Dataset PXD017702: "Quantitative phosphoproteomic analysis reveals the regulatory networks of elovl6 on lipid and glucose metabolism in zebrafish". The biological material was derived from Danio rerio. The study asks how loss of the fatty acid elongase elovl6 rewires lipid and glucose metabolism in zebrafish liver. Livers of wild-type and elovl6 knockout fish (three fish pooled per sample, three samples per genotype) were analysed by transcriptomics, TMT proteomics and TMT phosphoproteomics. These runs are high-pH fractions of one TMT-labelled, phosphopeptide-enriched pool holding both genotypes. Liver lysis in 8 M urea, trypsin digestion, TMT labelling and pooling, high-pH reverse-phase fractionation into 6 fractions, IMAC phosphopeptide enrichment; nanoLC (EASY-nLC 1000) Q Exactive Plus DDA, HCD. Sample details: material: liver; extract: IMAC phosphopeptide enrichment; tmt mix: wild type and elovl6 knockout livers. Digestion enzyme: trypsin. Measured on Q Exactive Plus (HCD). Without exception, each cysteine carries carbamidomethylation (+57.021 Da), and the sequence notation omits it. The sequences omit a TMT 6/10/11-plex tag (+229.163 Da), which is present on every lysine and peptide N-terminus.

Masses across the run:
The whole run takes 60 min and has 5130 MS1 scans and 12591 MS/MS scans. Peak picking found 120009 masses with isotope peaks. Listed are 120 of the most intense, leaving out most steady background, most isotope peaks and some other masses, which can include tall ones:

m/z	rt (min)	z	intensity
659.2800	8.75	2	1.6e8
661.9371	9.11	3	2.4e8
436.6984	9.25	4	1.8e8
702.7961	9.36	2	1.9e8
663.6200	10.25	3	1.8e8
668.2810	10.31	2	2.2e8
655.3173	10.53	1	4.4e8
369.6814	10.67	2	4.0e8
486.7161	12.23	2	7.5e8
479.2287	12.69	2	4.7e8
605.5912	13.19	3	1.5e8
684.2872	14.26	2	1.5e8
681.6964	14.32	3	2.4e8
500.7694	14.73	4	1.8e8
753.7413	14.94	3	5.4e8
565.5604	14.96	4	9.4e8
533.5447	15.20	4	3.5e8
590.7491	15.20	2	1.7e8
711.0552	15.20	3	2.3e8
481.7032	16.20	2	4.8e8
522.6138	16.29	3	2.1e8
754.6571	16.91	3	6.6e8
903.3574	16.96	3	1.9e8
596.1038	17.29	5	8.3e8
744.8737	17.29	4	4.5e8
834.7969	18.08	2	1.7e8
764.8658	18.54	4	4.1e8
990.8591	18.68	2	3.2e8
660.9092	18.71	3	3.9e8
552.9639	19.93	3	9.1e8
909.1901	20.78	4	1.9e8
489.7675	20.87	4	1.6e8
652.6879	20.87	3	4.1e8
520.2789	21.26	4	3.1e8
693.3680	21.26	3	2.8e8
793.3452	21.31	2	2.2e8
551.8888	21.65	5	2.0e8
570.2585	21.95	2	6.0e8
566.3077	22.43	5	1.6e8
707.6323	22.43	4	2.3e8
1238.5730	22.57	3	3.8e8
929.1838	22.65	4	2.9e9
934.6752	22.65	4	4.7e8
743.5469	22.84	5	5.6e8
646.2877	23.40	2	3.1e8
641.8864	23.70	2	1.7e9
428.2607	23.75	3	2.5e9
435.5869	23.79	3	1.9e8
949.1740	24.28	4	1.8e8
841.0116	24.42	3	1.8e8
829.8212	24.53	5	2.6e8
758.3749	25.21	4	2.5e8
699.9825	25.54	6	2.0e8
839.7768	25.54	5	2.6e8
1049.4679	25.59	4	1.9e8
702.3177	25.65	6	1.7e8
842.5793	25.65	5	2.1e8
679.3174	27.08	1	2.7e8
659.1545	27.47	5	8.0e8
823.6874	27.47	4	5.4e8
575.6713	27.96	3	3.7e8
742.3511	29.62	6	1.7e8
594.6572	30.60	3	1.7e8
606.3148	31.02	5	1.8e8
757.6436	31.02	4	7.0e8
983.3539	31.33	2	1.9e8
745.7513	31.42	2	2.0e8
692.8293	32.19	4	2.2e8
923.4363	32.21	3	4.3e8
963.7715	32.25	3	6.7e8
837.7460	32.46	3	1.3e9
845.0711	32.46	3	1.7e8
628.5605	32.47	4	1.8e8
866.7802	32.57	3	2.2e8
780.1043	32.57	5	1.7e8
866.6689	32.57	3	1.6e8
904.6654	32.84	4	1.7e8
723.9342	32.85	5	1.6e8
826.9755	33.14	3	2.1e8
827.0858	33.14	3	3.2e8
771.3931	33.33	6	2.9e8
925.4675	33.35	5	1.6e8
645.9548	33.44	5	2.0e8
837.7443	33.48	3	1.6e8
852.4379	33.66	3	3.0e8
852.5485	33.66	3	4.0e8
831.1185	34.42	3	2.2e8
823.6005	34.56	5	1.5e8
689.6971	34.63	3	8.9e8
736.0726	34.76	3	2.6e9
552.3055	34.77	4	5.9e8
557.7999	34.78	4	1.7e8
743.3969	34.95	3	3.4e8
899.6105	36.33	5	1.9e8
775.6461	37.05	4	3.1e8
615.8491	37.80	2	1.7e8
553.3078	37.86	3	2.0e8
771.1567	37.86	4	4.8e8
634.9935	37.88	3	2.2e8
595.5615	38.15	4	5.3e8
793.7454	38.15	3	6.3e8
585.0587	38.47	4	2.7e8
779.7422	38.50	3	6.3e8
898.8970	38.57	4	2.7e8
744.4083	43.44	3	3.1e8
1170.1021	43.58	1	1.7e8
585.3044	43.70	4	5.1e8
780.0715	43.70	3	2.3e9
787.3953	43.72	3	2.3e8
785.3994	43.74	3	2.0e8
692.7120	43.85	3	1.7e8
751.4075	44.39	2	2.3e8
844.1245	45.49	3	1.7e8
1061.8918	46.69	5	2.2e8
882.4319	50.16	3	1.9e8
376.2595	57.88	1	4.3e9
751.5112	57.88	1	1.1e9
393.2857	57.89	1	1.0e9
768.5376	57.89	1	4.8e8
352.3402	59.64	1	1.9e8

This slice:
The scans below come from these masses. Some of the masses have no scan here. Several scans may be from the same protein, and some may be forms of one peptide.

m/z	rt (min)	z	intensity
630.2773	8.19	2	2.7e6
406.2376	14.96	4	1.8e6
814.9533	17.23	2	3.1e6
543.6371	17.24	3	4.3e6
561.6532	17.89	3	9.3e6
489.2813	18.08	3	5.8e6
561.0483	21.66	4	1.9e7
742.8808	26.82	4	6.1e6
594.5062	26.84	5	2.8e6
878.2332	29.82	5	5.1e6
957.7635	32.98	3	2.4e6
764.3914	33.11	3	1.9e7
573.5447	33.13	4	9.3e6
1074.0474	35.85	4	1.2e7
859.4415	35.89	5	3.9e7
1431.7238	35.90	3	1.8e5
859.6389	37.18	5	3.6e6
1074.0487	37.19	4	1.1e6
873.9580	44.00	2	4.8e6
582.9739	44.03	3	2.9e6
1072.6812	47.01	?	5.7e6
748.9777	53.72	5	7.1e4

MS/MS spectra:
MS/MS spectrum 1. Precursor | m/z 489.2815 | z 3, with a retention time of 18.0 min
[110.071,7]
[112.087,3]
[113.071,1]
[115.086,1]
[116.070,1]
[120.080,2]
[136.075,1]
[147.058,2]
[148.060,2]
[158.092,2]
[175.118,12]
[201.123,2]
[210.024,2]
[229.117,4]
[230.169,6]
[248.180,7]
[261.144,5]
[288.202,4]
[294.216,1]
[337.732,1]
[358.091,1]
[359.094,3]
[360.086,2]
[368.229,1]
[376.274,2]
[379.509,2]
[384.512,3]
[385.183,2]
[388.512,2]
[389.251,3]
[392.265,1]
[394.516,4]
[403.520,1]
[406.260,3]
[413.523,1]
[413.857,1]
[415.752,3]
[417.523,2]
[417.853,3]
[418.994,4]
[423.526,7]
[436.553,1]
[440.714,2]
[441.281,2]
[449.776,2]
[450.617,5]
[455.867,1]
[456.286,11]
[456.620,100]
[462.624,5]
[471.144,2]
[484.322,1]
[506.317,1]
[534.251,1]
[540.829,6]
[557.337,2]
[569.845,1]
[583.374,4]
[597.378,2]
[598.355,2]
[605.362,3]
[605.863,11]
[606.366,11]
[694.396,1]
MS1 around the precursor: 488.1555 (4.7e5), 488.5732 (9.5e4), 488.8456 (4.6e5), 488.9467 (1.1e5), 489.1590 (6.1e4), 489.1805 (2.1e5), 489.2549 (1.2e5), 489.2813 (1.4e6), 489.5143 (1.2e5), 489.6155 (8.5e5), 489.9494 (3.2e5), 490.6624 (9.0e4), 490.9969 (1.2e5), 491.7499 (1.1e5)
Peaks accounted for: y1 = 175.12, y2 = 288.20, b1^2+ = 294.22, b2^2+ = 337.73, b3^2+ = 406.26, b4^2+ = 449.78, b5^2+ = 506.32, y1-NH3 = 158.09, y5-H3PO4 = 557.34, y6-H3PO4 = 694.40, b6-H3PO4^2+ = 540.83, precursor-H3PO4^3+ = 456.62, internal SL = 201.12, imm H = 110.07, imm R-NH3 = 112.09, whole tag = 230.17
Plausible peptides:
1) KSHSLS(+79.97)IR 95%
Source protein: WD repeat-containing protein 37 (wdr37, A0A8M3AVV6)

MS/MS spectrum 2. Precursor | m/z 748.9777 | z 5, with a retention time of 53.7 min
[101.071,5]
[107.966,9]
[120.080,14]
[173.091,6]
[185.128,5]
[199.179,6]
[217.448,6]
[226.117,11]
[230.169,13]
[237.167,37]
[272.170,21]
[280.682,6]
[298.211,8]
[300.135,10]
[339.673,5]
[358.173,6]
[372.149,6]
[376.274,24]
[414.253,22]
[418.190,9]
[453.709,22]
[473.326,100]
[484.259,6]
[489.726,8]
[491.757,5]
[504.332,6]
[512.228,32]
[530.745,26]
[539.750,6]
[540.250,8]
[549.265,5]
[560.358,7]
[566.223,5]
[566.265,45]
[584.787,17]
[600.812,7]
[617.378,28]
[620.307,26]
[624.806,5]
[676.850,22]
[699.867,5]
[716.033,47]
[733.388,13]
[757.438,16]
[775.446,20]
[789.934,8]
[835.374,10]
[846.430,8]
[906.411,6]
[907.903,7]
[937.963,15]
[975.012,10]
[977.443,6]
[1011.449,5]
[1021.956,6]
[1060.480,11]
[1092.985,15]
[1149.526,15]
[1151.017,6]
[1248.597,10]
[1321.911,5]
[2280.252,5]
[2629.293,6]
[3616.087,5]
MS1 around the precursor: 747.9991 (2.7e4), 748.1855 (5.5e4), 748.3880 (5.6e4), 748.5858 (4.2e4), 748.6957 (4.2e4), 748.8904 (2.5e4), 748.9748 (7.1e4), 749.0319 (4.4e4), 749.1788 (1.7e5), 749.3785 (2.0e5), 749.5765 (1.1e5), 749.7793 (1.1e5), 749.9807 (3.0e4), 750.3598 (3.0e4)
Peaks accounted for: none made
Plausible peptides: not identified

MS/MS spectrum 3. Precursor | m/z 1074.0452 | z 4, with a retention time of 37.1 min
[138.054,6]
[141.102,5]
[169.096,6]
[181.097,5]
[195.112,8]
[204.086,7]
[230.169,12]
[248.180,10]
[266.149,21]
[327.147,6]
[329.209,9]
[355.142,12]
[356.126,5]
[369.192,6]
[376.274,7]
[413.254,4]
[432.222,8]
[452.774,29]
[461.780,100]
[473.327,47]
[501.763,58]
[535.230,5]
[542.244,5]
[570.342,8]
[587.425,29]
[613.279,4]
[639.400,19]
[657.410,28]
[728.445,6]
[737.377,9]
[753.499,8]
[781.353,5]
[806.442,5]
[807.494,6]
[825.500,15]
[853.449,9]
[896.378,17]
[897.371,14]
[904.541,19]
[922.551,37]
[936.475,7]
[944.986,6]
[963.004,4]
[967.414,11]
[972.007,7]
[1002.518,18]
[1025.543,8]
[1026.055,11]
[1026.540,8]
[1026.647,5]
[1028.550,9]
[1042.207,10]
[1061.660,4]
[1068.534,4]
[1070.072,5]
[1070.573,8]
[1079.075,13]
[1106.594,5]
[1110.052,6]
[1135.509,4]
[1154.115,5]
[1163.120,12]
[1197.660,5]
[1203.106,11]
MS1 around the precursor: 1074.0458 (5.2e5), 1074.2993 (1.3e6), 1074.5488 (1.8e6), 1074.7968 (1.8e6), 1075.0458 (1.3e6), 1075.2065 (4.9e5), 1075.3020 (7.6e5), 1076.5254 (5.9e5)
Peaks accounted for: y1 = 376.27, y2 = 473.33, y4 = 657.41, y4^2+ = 329.21, y5 = 728.45, y6 = 825.50, y6^2+ = 413.25, y7 = 922.55, y7^2+ = 461.78, y16^2+ = 944.99, b1 = 587.43, b6 = 1106.59, b17^2+ = 1068.53, b20^2+ = 1203.11, y4-H2O = 639.40, y6-H2O = 807.49, y7-H2O = 904.54, y7-H2O^2+ = 452.77, y16-NH3^2+ = 936.48, b3-H3PO4 = 753.50, b16-H3PO4^2+ = 963.00, b18-H3PO4^2+ = 1070.07, b18-H2O^2+ = 1110.05, b20-H3PO4^2+ = 1154.12, internal AP-CO = 141.10, internal AP = 169.10, internal PP = 195.11, internal PAP = 266.15, internal PPC = 355.14, internal PTVED = 542.24, internal PTVEDA = 613.28, whole tag = 230.17, b18-H3PO4^2+ 13C = 1070.57
Plausible peptides:
1) KPS(+79.97)PSAPASSQNSTSGITPAPPCPTVEDAPPAPSPK 40%
2) KPSPSAPASSQNS(+79.97)TSGITPAPPCPTVEDAPPAPSPK 10%
3) KPSPSAPASSQNSTS(+79.97)GITPAPPCPTVEDAPPAPSPK 10%
4) KPSPS(+79.97)APASSQNSTSGITPAPPCPTVEDAPPAPSPK 10%
5) another sequence or form 30%
Source protein: Ribosome-binding protein 1a (rrbp1a, B8A4D7), if the peptide is right

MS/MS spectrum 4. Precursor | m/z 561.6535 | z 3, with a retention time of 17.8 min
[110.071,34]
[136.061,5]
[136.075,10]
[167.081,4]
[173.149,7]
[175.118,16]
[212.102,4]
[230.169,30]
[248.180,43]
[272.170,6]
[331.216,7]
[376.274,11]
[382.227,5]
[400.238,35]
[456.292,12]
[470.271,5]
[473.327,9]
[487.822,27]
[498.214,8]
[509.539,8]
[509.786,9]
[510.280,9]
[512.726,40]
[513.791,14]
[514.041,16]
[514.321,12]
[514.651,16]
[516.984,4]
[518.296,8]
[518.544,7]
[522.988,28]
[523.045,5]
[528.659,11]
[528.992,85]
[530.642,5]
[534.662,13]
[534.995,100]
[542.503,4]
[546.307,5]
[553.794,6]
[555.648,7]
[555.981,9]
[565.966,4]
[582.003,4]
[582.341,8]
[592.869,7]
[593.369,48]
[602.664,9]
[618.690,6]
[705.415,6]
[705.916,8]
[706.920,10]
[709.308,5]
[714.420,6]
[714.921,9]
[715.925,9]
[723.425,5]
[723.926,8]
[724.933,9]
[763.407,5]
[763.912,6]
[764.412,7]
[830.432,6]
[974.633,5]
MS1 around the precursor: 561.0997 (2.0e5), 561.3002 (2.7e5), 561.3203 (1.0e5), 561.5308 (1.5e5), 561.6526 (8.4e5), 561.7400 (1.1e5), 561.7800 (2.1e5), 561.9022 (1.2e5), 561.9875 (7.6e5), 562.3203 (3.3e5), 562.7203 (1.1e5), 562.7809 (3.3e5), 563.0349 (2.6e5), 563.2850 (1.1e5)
Peaks accounted for: y1 = 376.27, y5 = 974.63, y5^2+ = 487.82, y7^2+ = 593.37, b1 = 331.22, b2 = 498.21, b4 = 709.31, b2-H3PO4 = 400.24, precursor-H3PO4^3+ = 528.99, precursor-H2O^3+ = 555.65, precursor-NH3^3+ = 555.98, whole tag = 230.17
Plausible peptides:
1) TS(+79.97)PNPSGKK 90%
Source protein: Ribosome-binding protein 1a (rrbp1a, B8A4D7)

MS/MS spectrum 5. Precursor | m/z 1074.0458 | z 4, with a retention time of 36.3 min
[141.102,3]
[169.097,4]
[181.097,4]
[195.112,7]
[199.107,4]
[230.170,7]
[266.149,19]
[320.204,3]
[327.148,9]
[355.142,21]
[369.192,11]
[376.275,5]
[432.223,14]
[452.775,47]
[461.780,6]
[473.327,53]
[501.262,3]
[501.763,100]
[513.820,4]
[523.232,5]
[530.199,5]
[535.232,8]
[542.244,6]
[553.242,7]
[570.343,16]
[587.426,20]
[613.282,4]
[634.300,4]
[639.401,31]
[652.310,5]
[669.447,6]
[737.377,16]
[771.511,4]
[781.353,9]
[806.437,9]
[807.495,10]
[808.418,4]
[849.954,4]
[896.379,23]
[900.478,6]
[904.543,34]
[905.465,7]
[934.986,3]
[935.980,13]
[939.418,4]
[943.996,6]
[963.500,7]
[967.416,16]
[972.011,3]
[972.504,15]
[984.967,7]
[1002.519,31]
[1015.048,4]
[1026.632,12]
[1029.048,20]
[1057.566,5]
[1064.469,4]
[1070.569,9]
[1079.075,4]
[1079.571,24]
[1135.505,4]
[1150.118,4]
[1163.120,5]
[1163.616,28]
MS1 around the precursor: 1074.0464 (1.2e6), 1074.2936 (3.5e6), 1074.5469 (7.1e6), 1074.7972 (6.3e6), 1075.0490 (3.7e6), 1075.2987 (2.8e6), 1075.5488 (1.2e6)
Peaks accounted for: y1 = 376.28, y2 = 473.33, y4 = 737.38, y4^2+ = 369.19, y5 = 808.42, y6 = 905.47, y7 = 1002.52, y7^2+ = 501.76, y16^2+ = 984.97, b1 = 587.43, b3 = 771.51, b6 = 1026.63, b6^2+ = 513.82, b16^2+ = 972.01, b18^2+ = 1079.08, b20^2+ = 1163.12, y4-H3PO4 = 639.40, y4-H3PO4^2+ = 320.20, y6-H3PO4 = 807.50, y7-H3PO4 = 904.54, y7-H3PO4^2+ = 452.78, y16-H3PO4^2+ = 935.98, b15-NH3^2+ = 934.99, b16-NH3^2+ = 963.50, b18-NH3^2+ = 1070.57, internal AP-CO = 141.10, internal AP = 169.10, internal TP-H2O = 181.10, internal PP = 195.11, internal TP = 199.11, internal PAP = 266.15, internal PPC = 355.14, internal PAPPC = 523.23, internal PPAPS(+79.97) = 530.20, internal PTVED = 542.24, internal PPCPT = 553.24, internal PTVEDA = 613.28, internal PPCPTV = 652.31, whole tag = 230.17
Plausible peptides:
1) KPSPSAPASSQNSTSGITPAPPCPTVEDAPPAPS(+79.97)PK 90%
Source protein: Ribosome-binding protein 1a (rrbp1a, B8A4D7)

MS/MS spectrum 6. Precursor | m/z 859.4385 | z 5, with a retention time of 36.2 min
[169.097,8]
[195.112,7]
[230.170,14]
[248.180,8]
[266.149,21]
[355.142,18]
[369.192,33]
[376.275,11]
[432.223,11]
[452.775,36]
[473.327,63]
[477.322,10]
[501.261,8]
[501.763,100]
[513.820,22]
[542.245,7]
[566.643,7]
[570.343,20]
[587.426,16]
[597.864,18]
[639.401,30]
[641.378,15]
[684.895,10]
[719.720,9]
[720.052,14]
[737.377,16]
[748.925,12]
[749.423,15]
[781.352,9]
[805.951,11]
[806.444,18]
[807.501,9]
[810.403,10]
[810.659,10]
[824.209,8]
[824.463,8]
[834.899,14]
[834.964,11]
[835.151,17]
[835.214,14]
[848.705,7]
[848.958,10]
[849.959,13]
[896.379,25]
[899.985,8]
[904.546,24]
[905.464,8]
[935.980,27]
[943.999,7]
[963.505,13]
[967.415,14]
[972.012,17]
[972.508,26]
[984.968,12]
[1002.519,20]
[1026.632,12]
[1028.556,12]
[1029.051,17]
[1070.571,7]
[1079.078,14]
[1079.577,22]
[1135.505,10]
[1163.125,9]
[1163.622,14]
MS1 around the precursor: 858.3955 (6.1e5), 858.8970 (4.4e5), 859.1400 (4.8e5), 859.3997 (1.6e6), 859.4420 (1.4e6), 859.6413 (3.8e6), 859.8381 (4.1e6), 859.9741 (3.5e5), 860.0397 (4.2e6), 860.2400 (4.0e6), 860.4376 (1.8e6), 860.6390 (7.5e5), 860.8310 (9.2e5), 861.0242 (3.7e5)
Same neutral mass as scan 5, at another charge and at about the same time. Shared peaks include that scan's y1, y2, y4, y4^2+, y6, y7, y7^2+ and y16^2+.
Peaks accounted for: y1 = 376.28, y2 = 473.33, y4 = 737.38, y4^2+ = 369.19, y6 = 905.46, y7 = 1002.52, y7^2+ = 501.76, y16^2+ = 984.97, b1 = 587.43, b6 = 1026.63, b6^2+ = 513.82, b8^2+ = 597.86, b9^2+ = 641.38, b10^2+ = 684.90, b11^2+ = 748.93, b12^2+ = 805.95, b14^2+ = 899.99, b16^2+ = 972.01, b17^2+ = 1028.56, b18^2+ = 1079.08, b20^2+ = 1163.13, y4-H3PO4 = 639.40, y7-H3PO4 = 904.55, y7-H3PO4^2+ = 452.78, y16-H3PO4^2+ = 935.98, b16-NH3^2+ = 963.51, b18-NH3^2+ = 1070.57, internal AP = 169.10, internal PP = 195.11, internal PAP = 266.15, internal PPC = 355.14, internal PTVED = 542.25, whole tag = 230.17, b11^2+ 13C = 749.42, b16^2+ 13C = 972.51, b17^2+ 13C = 1029.05, b18^2+ 13C = 1079.58, b20^2+ 13C = 1163.62
Plausible peptides:
1) KPSPSAPASSQNSTSGITPAPPCPTVEDAPPAPS(+79.97)PK 90%
Source protein: Ribosome-binding protein 1a (rrbp1a, B8A4D7)

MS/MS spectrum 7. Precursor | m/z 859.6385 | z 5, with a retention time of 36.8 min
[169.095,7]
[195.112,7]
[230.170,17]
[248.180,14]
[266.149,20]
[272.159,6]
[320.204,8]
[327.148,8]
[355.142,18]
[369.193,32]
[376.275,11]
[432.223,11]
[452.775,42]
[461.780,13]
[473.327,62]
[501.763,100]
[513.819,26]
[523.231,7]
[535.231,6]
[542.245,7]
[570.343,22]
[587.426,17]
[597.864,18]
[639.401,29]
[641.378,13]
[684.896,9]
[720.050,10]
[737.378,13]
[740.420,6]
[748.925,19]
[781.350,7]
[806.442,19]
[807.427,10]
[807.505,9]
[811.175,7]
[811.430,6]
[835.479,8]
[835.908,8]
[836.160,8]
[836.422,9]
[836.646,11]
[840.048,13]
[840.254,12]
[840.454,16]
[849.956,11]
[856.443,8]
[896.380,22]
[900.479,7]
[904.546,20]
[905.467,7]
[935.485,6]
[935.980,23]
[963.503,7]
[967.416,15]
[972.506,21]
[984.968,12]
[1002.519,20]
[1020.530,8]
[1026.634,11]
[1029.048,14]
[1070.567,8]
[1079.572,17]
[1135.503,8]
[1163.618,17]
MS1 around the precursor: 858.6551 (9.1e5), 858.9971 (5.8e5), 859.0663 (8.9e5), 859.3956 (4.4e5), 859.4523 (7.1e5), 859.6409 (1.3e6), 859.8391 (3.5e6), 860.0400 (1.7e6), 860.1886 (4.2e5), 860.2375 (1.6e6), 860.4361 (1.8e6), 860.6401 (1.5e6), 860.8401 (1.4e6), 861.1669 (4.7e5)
Compared with scan 6, this peptide measures about 1.00 Da heavier. Recurring here: scan 6's y1, y2, y4, y4^2+, y6, y7, y7^2+ and y16^2+. Shifted by that mass, divided by the ion's charge: scan 6's b12^2+ to 806.44, b14^2+ to 900.48, b16^2+ to 972.51, b17^2+ to 1029.05, b18^2+ to 1079.57.
Peaks accounted for: y1 = 376.28, y2 = 473.33, y4 = 737.38, y4^2+ = 369.19, y6 = 905.47, y7 = 1002.52, y7^2+ = 501.76, y16^2+ = 984.97, b1 = 587.43, b6 = 1026.63, b6^2+ = 513.82, b8^2+ = 597.86, b9^2+ = 641.38, b10^2+ = 684.90, b11^2+ = 748.93, b12^2+ = 806.44, b13^2+ = 849.96, b14^2+ = 900.48, b16^2+ = 972.51, b17^2+ = 1029.05, b18^2+ = 1079.57, b20^2+ = 1163.62, y4-H3PO4 = 639.40, y4-H3PO4^2+ = 320.20, y7-H3PO4 = 904.55, y7-H3PO4^2+ = 452.78, y16-H3PO4^2+ = 935.98, b15-NH3^2+ = 935.49, b16-H2O^2+ = 963.50, b17-NH3^2+ = 1020.53, b18-H2O^2+ = 1070.57, internal AP = 169.10, internal PP = 195.11, internal PAP = 266.15, internal GIT = 272.16, internal PPC = 355.14, internal PAPPC = 523.23, internal PTVED = 542.25, whole tag = 230.17
Plausible peptides:
1) KPSPSAPASSQN(+0.98)STSGITPAPPCPTVEDAPPAPS(+79.97)PK 85%
2) another sequence or form 15%
Source protein: Ribosome-binding protein 1a (rrbp1a, B8A4D7)

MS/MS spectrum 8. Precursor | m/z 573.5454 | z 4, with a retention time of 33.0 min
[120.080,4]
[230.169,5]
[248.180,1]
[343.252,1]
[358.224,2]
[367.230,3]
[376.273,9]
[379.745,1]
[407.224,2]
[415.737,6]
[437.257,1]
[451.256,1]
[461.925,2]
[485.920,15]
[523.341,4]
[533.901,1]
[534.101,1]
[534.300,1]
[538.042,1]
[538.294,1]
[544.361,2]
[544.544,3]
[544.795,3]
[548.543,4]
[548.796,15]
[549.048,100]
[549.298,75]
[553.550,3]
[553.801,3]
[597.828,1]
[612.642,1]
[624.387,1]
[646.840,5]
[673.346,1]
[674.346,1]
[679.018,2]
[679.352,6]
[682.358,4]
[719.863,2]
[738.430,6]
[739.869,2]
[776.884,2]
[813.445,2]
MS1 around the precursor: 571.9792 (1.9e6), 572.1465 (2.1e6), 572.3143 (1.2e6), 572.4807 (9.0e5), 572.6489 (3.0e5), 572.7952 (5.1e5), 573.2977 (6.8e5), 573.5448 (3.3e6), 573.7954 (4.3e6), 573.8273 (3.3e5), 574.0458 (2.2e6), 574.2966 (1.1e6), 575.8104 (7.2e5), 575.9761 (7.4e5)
Peaks accounted for: y1 = 376.27, y2 = 523.34, y3 = 624.39, y4 = 738.43, y9^2+ = 646.84, y10^2+ = 682.36, y11^2+ = 739.87, b1 = 343.25, y10-H2O^2+ = 673.35, b4-H3PO4^2+ = 358.22, b5-H3PO4^2+ = 415.74, b6-H3PO4^2+ = 451.26, precursor-H3PO4^4+ = 549.05, imm F = 120.08, whole tag = 230.17, precursor-H3PO4^4+ 13C = 549.30
Plausible peptides:
1) LFS(+79.97)RDAPGREDNTFK 99%
Source protein: Myelin basic protein (mbpb, A0A8M2B444)

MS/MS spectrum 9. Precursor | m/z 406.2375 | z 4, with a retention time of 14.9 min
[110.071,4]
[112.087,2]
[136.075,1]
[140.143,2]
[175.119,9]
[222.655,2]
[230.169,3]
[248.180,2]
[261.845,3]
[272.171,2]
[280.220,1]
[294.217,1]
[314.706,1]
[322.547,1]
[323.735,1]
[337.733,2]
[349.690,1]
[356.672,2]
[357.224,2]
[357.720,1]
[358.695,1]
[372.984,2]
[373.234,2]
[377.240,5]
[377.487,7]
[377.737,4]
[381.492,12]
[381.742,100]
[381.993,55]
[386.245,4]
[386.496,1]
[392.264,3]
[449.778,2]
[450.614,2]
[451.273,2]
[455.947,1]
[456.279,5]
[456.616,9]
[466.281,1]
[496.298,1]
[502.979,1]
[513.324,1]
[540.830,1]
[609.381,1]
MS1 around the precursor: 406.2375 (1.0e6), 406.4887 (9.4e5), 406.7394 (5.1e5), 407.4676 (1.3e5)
Against scan 1, this peptide measures about 156.10 Da heavier. Recurring here: that scan's b1^2+, b2^2+, b4^2+ and y1.
Peaks accounted for: y1 = 175.12, y3^2+ = 222.66, b1^2+ = 294.22, b2^2+ = 337.73, b4^2+ = 449.78, y4-H3PO4 = 513.32, y6-H3PO4^2+ = 357.22, b6-H3PO4^2+ = 540.83, precursor-H3PO4^4+ = 381.74, imm H = 110.07, imm R-NH3 = 112.09, whole tag = 230.17, precursor-H3PO4^4+ 13C = 381.99
Plausible peptides:
1) KSHSLS(+79.97)IRR 70%
2) another sequence or form 30%
Source protein: WD repeat-containing protein 37 (wdr37, A0A8M3AVV6), if the peptide is right

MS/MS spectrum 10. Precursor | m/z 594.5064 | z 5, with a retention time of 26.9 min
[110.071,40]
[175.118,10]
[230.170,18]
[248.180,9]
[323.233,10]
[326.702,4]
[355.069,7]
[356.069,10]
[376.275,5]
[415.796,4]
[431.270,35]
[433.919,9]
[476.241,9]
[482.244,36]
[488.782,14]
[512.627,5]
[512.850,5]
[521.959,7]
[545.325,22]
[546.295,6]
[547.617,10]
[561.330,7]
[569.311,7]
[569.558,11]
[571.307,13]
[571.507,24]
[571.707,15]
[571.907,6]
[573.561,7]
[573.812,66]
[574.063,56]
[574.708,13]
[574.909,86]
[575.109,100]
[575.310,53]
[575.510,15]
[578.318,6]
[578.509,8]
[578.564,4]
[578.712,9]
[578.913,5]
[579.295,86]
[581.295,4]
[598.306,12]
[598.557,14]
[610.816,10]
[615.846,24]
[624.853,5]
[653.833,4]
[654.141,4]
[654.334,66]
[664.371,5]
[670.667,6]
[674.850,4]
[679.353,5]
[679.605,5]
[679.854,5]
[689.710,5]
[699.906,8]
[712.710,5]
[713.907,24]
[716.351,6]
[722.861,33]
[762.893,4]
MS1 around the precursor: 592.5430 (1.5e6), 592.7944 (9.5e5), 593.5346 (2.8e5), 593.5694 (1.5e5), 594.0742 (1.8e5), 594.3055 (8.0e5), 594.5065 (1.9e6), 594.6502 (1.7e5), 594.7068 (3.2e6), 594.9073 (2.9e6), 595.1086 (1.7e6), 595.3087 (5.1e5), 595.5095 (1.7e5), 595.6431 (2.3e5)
Peaks accounted for: y1 = 175.12, y3^2+ = 323.23, y5^2+ = 431.27, y6^2+ = 488.78, y7^2+ = 546.30, y8^2+ = 610.82, y9^2+ = 654.33, y10^2+ = 722.86, y10^3+ = 482.24, y12^3+ = 547.62, b3 = 579.30, b9^2+ = 762.89, b7-H3PO4^2+ = 615.85, b8-H3PO4^2+ = 664.37, b9-H3PO4^2+ = 713.91, precursor-H3PO4^5+ = 574.91, imm H = 110.07, whole tag = 230.17, precursor-H3PO4^5+ 13C = 575.11, precursor-H3PO4^5+ 13C2 = 575.31, precursor-H3PO4^5+ 13C3 = 575.51
Plausible peptides:
1) FSDPQKS(+79.97)PVHSEDDSELKR 99%
Source protein: Palm2 and akap2 fusion isoform X1 (palm2akap2, A0AB32U0R7)

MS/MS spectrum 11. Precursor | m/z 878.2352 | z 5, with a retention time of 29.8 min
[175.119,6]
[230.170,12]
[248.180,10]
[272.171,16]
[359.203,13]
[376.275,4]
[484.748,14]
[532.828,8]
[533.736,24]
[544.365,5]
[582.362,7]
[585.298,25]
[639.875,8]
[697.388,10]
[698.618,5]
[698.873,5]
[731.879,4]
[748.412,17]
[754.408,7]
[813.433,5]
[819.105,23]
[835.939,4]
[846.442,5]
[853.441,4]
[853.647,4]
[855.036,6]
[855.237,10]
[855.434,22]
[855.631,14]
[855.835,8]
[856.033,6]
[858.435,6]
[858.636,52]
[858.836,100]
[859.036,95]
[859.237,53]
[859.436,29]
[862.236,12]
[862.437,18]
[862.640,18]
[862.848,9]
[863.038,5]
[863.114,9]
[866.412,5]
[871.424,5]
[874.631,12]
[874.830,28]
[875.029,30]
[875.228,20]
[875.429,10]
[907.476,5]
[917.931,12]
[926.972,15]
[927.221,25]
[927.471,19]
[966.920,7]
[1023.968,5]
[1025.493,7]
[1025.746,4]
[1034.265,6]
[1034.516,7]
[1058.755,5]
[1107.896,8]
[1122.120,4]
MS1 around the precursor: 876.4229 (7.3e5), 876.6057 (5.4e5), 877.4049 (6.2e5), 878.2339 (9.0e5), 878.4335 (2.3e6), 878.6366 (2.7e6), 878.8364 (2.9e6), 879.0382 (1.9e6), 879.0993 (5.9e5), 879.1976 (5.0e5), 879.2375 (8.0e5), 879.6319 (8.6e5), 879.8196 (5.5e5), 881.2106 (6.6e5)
Peaks accounted for: y1 = 175.12, y2 = 272.17, y3 = 359.20, y5 = 585.30, y9^2+ = 533.74, y18^2+ = 966.92, b5^2+ = 532.83, b6^2+ = 582.36, b7^2+ = 639.88, b8^2+ = 697.39, b9^2+ = 754.41, b10^2+ = 835.94, b13^2+ = 1122.12, b13^3+ = 748.41, y9-H3PO4^2+ = 484.75, y18-H3PO4^2+ = 917.93, precursor-H3PO4^5+ = 858.44, precursor-NH3^5+ = 874.63, whole tag = 230.17, precursor-H3PO4^5+ 13C = 858.64, precursor-H3PO4^5+ 13C2 = 858.84, precursor-H3PO4^5+ 13C3 = 859.04, precursor-NH3^5+ 13C = 874.83, precursor-NH3^5+ 13C2 = 875.03, precursor-NH3^5+ 13C3 = 875.23
Plausible peptides:
1) KQTTFVDDNYNTKPNGHAAMIGNN(+0.98)GT(+79.97)RSPESPR via the M+1 peak 85%
2) another sequence or form 15%
Source protein: Palm2 and akap2 fusion isoform X1 (palm2akap2, A0AB32U0R7)

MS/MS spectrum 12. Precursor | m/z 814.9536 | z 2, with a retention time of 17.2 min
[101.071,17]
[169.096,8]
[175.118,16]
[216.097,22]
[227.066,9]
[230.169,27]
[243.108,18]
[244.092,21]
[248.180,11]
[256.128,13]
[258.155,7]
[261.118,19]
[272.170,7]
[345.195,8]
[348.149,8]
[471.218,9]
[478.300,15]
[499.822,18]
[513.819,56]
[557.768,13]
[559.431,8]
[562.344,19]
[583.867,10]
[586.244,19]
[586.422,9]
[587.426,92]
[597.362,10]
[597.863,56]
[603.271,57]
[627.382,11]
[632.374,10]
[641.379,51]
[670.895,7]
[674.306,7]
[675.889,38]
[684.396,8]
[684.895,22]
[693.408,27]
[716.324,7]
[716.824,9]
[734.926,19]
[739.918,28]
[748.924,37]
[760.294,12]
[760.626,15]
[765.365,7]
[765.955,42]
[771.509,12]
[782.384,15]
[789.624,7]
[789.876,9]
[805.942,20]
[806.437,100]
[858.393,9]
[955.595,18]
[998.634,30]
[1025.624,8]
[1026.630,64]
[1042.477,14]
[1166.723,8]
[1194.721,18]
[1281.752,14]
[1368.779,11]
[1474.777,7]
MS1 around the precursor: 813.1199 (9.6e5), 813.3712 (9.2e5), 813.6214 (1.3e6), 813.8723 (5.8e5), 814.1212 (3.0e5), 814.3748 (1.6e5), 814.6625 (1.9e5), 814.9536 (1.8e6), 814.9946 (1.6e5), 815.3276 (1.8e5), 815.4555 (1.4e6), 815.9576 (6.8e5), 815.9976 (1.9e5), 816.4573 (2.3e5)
Against scan 5, this peptide measures about 2664.26 Da lighter. Shared peaks include that scan's b1, b3, b6 and b6^2+.
Peaks accounted for: y2 = 261.12, y3 = 348.15, y6 = 603.27, y7 = 674.31, y9 = 858.39, y11 = 1042.48, b1 = 587.43, b3 = 771.51, b5 = 955.60, b6 = 1026.63, b6^2+ = 513.82, b7^2+ = 562.34, b8 = 1194.72, b8^2+ = 597.86, b9 = 1281.75, b9^2+ = 641.38, b10 = 1368.78, b10^2+ = 684.90, b11^2+ = 748.92, y2-H2O = 243.11, y2-NH3 = 244.09, y6-NH3 = 586.24, b9-H2O^2+ = 632.37, b10-H2O^2+ = 675.89, b11-H2O^2+ = 739.92, a1 = 559.43, a6 = 998.63, a8 = 1166.72, precursor-H2O^2+ = 805.94, precursor-NH3^2+ = 806.44, internal AP = 169.10, internal SQ = 216.10, internal PSA = 256.13, internal PASSQ = 471.22, imm Q = 101.07, whole tag = 230.17
Plausible peptides:
1) KPSPSAPASSQN 99%
Source protein: Ribosome-binding protein 1a (rrbp1a, B8A4D7)

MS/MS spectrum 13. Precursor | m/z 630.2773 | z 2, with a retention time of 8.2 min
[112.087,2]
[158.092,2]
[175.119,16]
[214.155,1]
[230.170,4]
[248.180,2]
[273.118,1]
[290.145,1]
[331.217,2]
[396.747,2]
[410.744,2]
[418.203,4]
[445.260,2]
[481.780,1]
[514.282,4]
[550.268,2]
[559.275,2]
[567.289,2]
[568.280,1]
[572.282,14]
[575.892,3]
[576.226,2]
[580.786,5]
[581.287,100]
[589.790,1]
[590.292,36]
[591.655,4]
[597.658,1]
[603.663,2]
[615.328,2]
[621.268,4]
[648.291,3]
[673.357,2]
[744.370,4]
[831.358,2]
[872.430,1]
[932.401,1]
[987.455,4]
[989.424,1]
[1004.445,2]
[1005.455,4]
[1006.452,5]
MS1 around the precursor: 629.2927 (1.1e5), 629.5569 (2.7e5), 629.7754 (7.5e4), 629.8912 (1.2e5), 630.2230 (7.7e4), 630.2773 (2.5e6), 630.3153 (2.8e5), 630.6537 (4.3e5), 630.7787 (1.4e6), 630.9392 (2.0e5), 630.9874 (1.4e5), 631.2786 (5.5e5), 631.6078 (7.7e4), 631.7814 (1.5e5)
Peaks accounted for: y1 = 175.12, y2 = 290.15, y3 = 418.20, y5 = 648.29, b1 = 331.22, b2 = 445.26, y1-NH3 = 158.09, y2-NH3 = 273.12, y7-H3PO4 = 831.36, b3-H3PO4 = 514.28, b4-H3PO4 = 615.33, b5-H3PO4 = 744.37, b6-H3PO4 = 872.43, b7-H3PO4 = 987.46, precursor-H3PO4^2+ = 581.29, precursor-H2O^2+ = 621.27, imm R-NH3 = 112.09, whole tag = 230.17
Plausible peptides:
1) TNS(+79.97)TEQDR 98%
Source protein: WD repeat-containing protein 37 (wdr37, A0A8M3AVV6)

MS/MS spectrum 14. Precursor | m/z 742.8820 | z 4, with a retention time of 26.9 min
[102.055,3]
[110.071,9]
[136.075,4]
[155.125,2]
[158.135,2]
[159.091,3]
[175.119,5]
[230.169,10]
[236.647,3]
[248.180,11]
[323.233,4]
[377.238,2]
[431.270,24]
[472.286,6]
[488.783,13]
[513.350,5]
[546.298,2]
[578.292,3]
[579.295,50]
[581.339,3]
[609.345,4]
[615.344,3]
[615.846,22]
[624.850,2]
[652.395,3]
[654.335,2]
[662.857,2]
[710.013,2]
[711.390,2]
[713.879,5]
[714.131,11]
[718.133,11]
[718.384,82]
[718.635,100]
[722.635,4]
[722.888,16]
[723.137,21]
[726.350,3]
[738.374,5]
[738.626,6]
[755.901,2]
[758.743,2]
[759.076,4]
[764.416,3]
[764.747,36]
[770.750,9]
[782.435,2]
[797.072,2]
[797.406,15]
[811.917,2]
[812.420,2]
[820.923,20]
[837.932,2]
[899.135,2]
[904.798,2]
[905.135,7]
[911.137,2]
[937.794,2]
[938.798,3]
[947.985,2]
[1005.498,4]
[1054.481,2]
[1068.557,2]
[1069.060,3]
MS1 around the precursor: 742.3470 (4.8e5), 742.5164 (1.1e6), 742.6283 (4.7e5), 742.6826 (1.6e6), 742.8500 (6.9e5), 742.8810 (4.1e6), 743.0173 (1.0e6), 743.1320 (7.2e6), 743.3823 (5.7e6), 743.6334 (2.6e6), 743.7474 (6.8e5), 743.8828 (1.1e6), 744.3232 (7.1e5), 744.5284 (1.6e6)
The same neutral mass as scan 10, at another charge and at about the same time. Recurring here: scan 10's b3, y1, y3^2+, y5^2+, y6^2+, y7^2+ and y9^2+.
Peaks accounted for: y1 = 175.12, y3^2+ = 323.23, y5^2+ = 431.27, y6^2+ = 488.78, y7^2+ = 546.30, y9^2+ = 654.34, y12^2+ = 820.92, y16^3+ = 797.41, b1 = 377.24, b3 = 579.30, b6^2+ = 581.34, b14^2+ = 1054.48, y12-H2O^2+ = 811.92, b7-H3PO4^2+ = 615.85, b10-H3PO4^2+ = 782.44, b13-H3PO4^2+ = 947.99, b14-H3PO4^2+ = 1005.50, precursor-H3PO4^4+ = 718.38, precursor-H2O^4+ = 738.37, precursor-NH3^4+ = 738.63, imm E = 102.06, imm H = 110.07, whole tag = 230.17, precursor-H3PO4^4+ 13C = 718.64, y12-H2O^2+ 13C = 812.42
Plausible peptides:
1) FSDPQKS(+79.97)PVHSEDDSELKR 99%
Source protein: Palm2 and akap2 fusion isoform X1 (palm2akap2, A0AB32U0R7)

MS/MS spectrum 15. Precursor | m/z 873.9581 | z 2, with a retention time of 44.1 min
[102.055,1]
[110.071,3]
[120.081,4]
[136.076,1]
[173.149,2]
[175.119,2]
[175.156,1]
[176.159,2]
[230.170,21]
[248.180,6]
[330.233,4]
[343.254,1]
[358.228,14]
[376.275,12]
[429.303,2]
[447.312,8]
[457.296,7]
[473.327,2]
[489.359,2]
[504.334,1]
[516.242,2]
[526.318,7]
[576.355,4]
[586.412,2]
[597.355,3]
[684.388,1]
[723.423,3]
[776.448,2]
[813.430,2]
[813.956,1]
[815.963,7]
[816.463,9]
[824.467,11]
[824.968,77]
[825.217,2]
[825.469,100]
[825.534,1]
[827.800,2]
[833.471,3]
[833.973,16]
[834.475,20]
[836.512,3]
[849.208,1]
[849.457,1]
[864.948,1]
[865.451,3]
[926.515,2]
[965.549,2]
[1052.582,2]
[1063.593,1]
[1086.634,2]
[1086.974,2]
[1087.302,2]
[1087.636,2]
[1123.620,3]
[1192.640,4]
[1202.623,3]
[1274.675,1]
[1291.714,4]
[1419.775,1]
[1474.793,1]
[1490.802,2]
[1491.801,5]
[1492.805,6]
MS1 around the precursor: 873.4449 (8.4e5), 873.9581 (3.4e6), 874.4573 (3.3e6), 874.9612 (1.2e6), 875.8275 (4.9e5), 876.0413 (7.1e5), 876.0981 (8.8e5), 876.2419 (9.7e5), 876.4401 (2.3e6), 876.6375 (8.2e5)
Peaks accounted for: y1 = 376.28, y2 = 447.31, y3 = 576.36, y4 = 723.42, y5 = 836.51, y6 = 965.55, y7 = 1052.58, y8 = 1123.62, b1 = 358.23, b2 = 457.30, y9-H3PO4 = 1192.64, y10-H3PO4 = 1291.71, b3-H3PO4 = 526.32, b4-H3PO4 = 597.36, b5-H3PO4 = 684.39, b6-H3PO4 = 813.43, b7-H3PO4 = 926.52, b9-H3PO4 = 1202.62, a1 = 330.23, a2 = 429.30, precursor-H3PO4^2+ = 824.97, precursor-H2O^2+ = 864.95, precursor-NH3^2+ = 865.45, imm E = 102.06, imm F = 120.08, whole tag = 230.17, precursor-H3PO4^2+ 13C = 825.47
Plausible peptides:
1) QVS(+79.97)ASELFEAK 99%
Source protein: Epiplakin isoform X1 (eppk1, A0AC58HX54)

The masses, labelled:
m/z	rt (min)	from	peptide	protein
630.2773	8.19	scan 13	TNS(+79.97)TEQDR	wdr37
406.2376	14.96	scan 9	KSHSLS(+79.97)IRR (uncertain)	wdr37, if the peptide is right
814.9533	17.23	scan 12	KPSPSAPASSQN	rrbp1a
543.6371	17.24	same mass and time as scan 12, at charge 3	KPSPSAPASSQN	rrbp1a
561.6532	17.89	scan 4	TS(+79.97)PNPSGKK	rrbp1a
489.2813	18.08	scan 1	KSHSLS(+79.97)IR	wdr37
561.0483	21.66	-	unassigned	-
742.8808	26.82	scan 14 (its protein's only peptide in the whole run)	FSDPQKS(+79.97)PVHSEDDSELKR	palm2akap2 (rests on one peptide)
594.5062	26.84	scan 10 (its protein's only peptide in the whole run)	FSDPQKS(+79.97)PVHSEDDSELKR	palm2akap2 (rests on one peptide)
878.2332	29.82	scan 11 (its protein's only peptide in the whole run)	KQTTFVDDNYNTKPNGHAAMIGNN(+0.98)GT(+79.97)RSPESPR via the M+1 peak	palm2akap2 (rests on one peptide)
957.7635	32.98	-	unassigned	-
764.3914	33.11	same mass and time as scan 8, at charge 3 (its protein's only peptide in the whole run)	LFS(+79.97)RDAPGREDNTFK	mbpb (rests on one peptide)
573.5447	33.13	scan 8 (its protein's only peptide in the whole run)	LFS(+79.97)RDAPGREDNTFK	mbpb (rests on one peptide)
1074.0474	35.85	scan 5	KPSPSAPASSQNSTSGITPAPPCPTVEDAPPAPS(+79.97)PK	rrbp1a
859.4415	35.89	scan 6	KPSPSAPASSQNSTSGITPAPPCPTVEDAPPAPS(+79.97)PK	rrbp1a
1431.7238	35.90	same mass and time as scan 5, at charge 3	KPSPSAPASSQNSTSGITPAPPCPTVEDAPPAPS(+79.97)PK	rrbp1a
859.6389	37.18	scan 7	KPSPSAPASSQN(+0.98)STSGITPAPPCPTVEDAPPAPS(+79.97)PK	rrbp1a
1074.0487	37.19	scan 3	KPS(+79.97)PSAPASSQNSTSGITPAPPCPTVEDAPPAPSPK (only a guess)	rrbp1a, if the peptide is right
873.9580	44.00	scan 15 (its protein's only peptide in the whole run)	QVS(+79.97)ASELFEAK	eppk1 (rests on one peptide)
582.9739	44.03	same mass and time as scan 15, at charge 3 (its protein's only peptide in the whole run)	QVS(+79.97)ASELFEAK	eppk1 (rests on one peptide)
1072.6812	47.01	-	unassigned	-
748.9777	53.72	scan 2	unassigned	-

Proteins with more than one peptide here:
- Scans 1 and 13: 2 peptides of WD repeat-containing protein 37 (wdr37, A0A8M3AVV6). These scans cover residues 19-26 and 28-35 of its 522 residues. Scan 9 may belong here too.
- Scans 4, 5, 6, 7 and 12: 3 peptides of Ribosome-binding protein 1a (rrbp1a, B8A4D7). These scans cover residues 206-214 and 384-419 of its 1336 residues. Scan 3 may belong here too.
- Scans 10, 11 and 14: 2 peptides of Palm2 and akap2 fusion isoform X1 (palm2akap2, A0AB32U0R7). These scans cover residues 448-466 and 583-615 of its 1274 residues.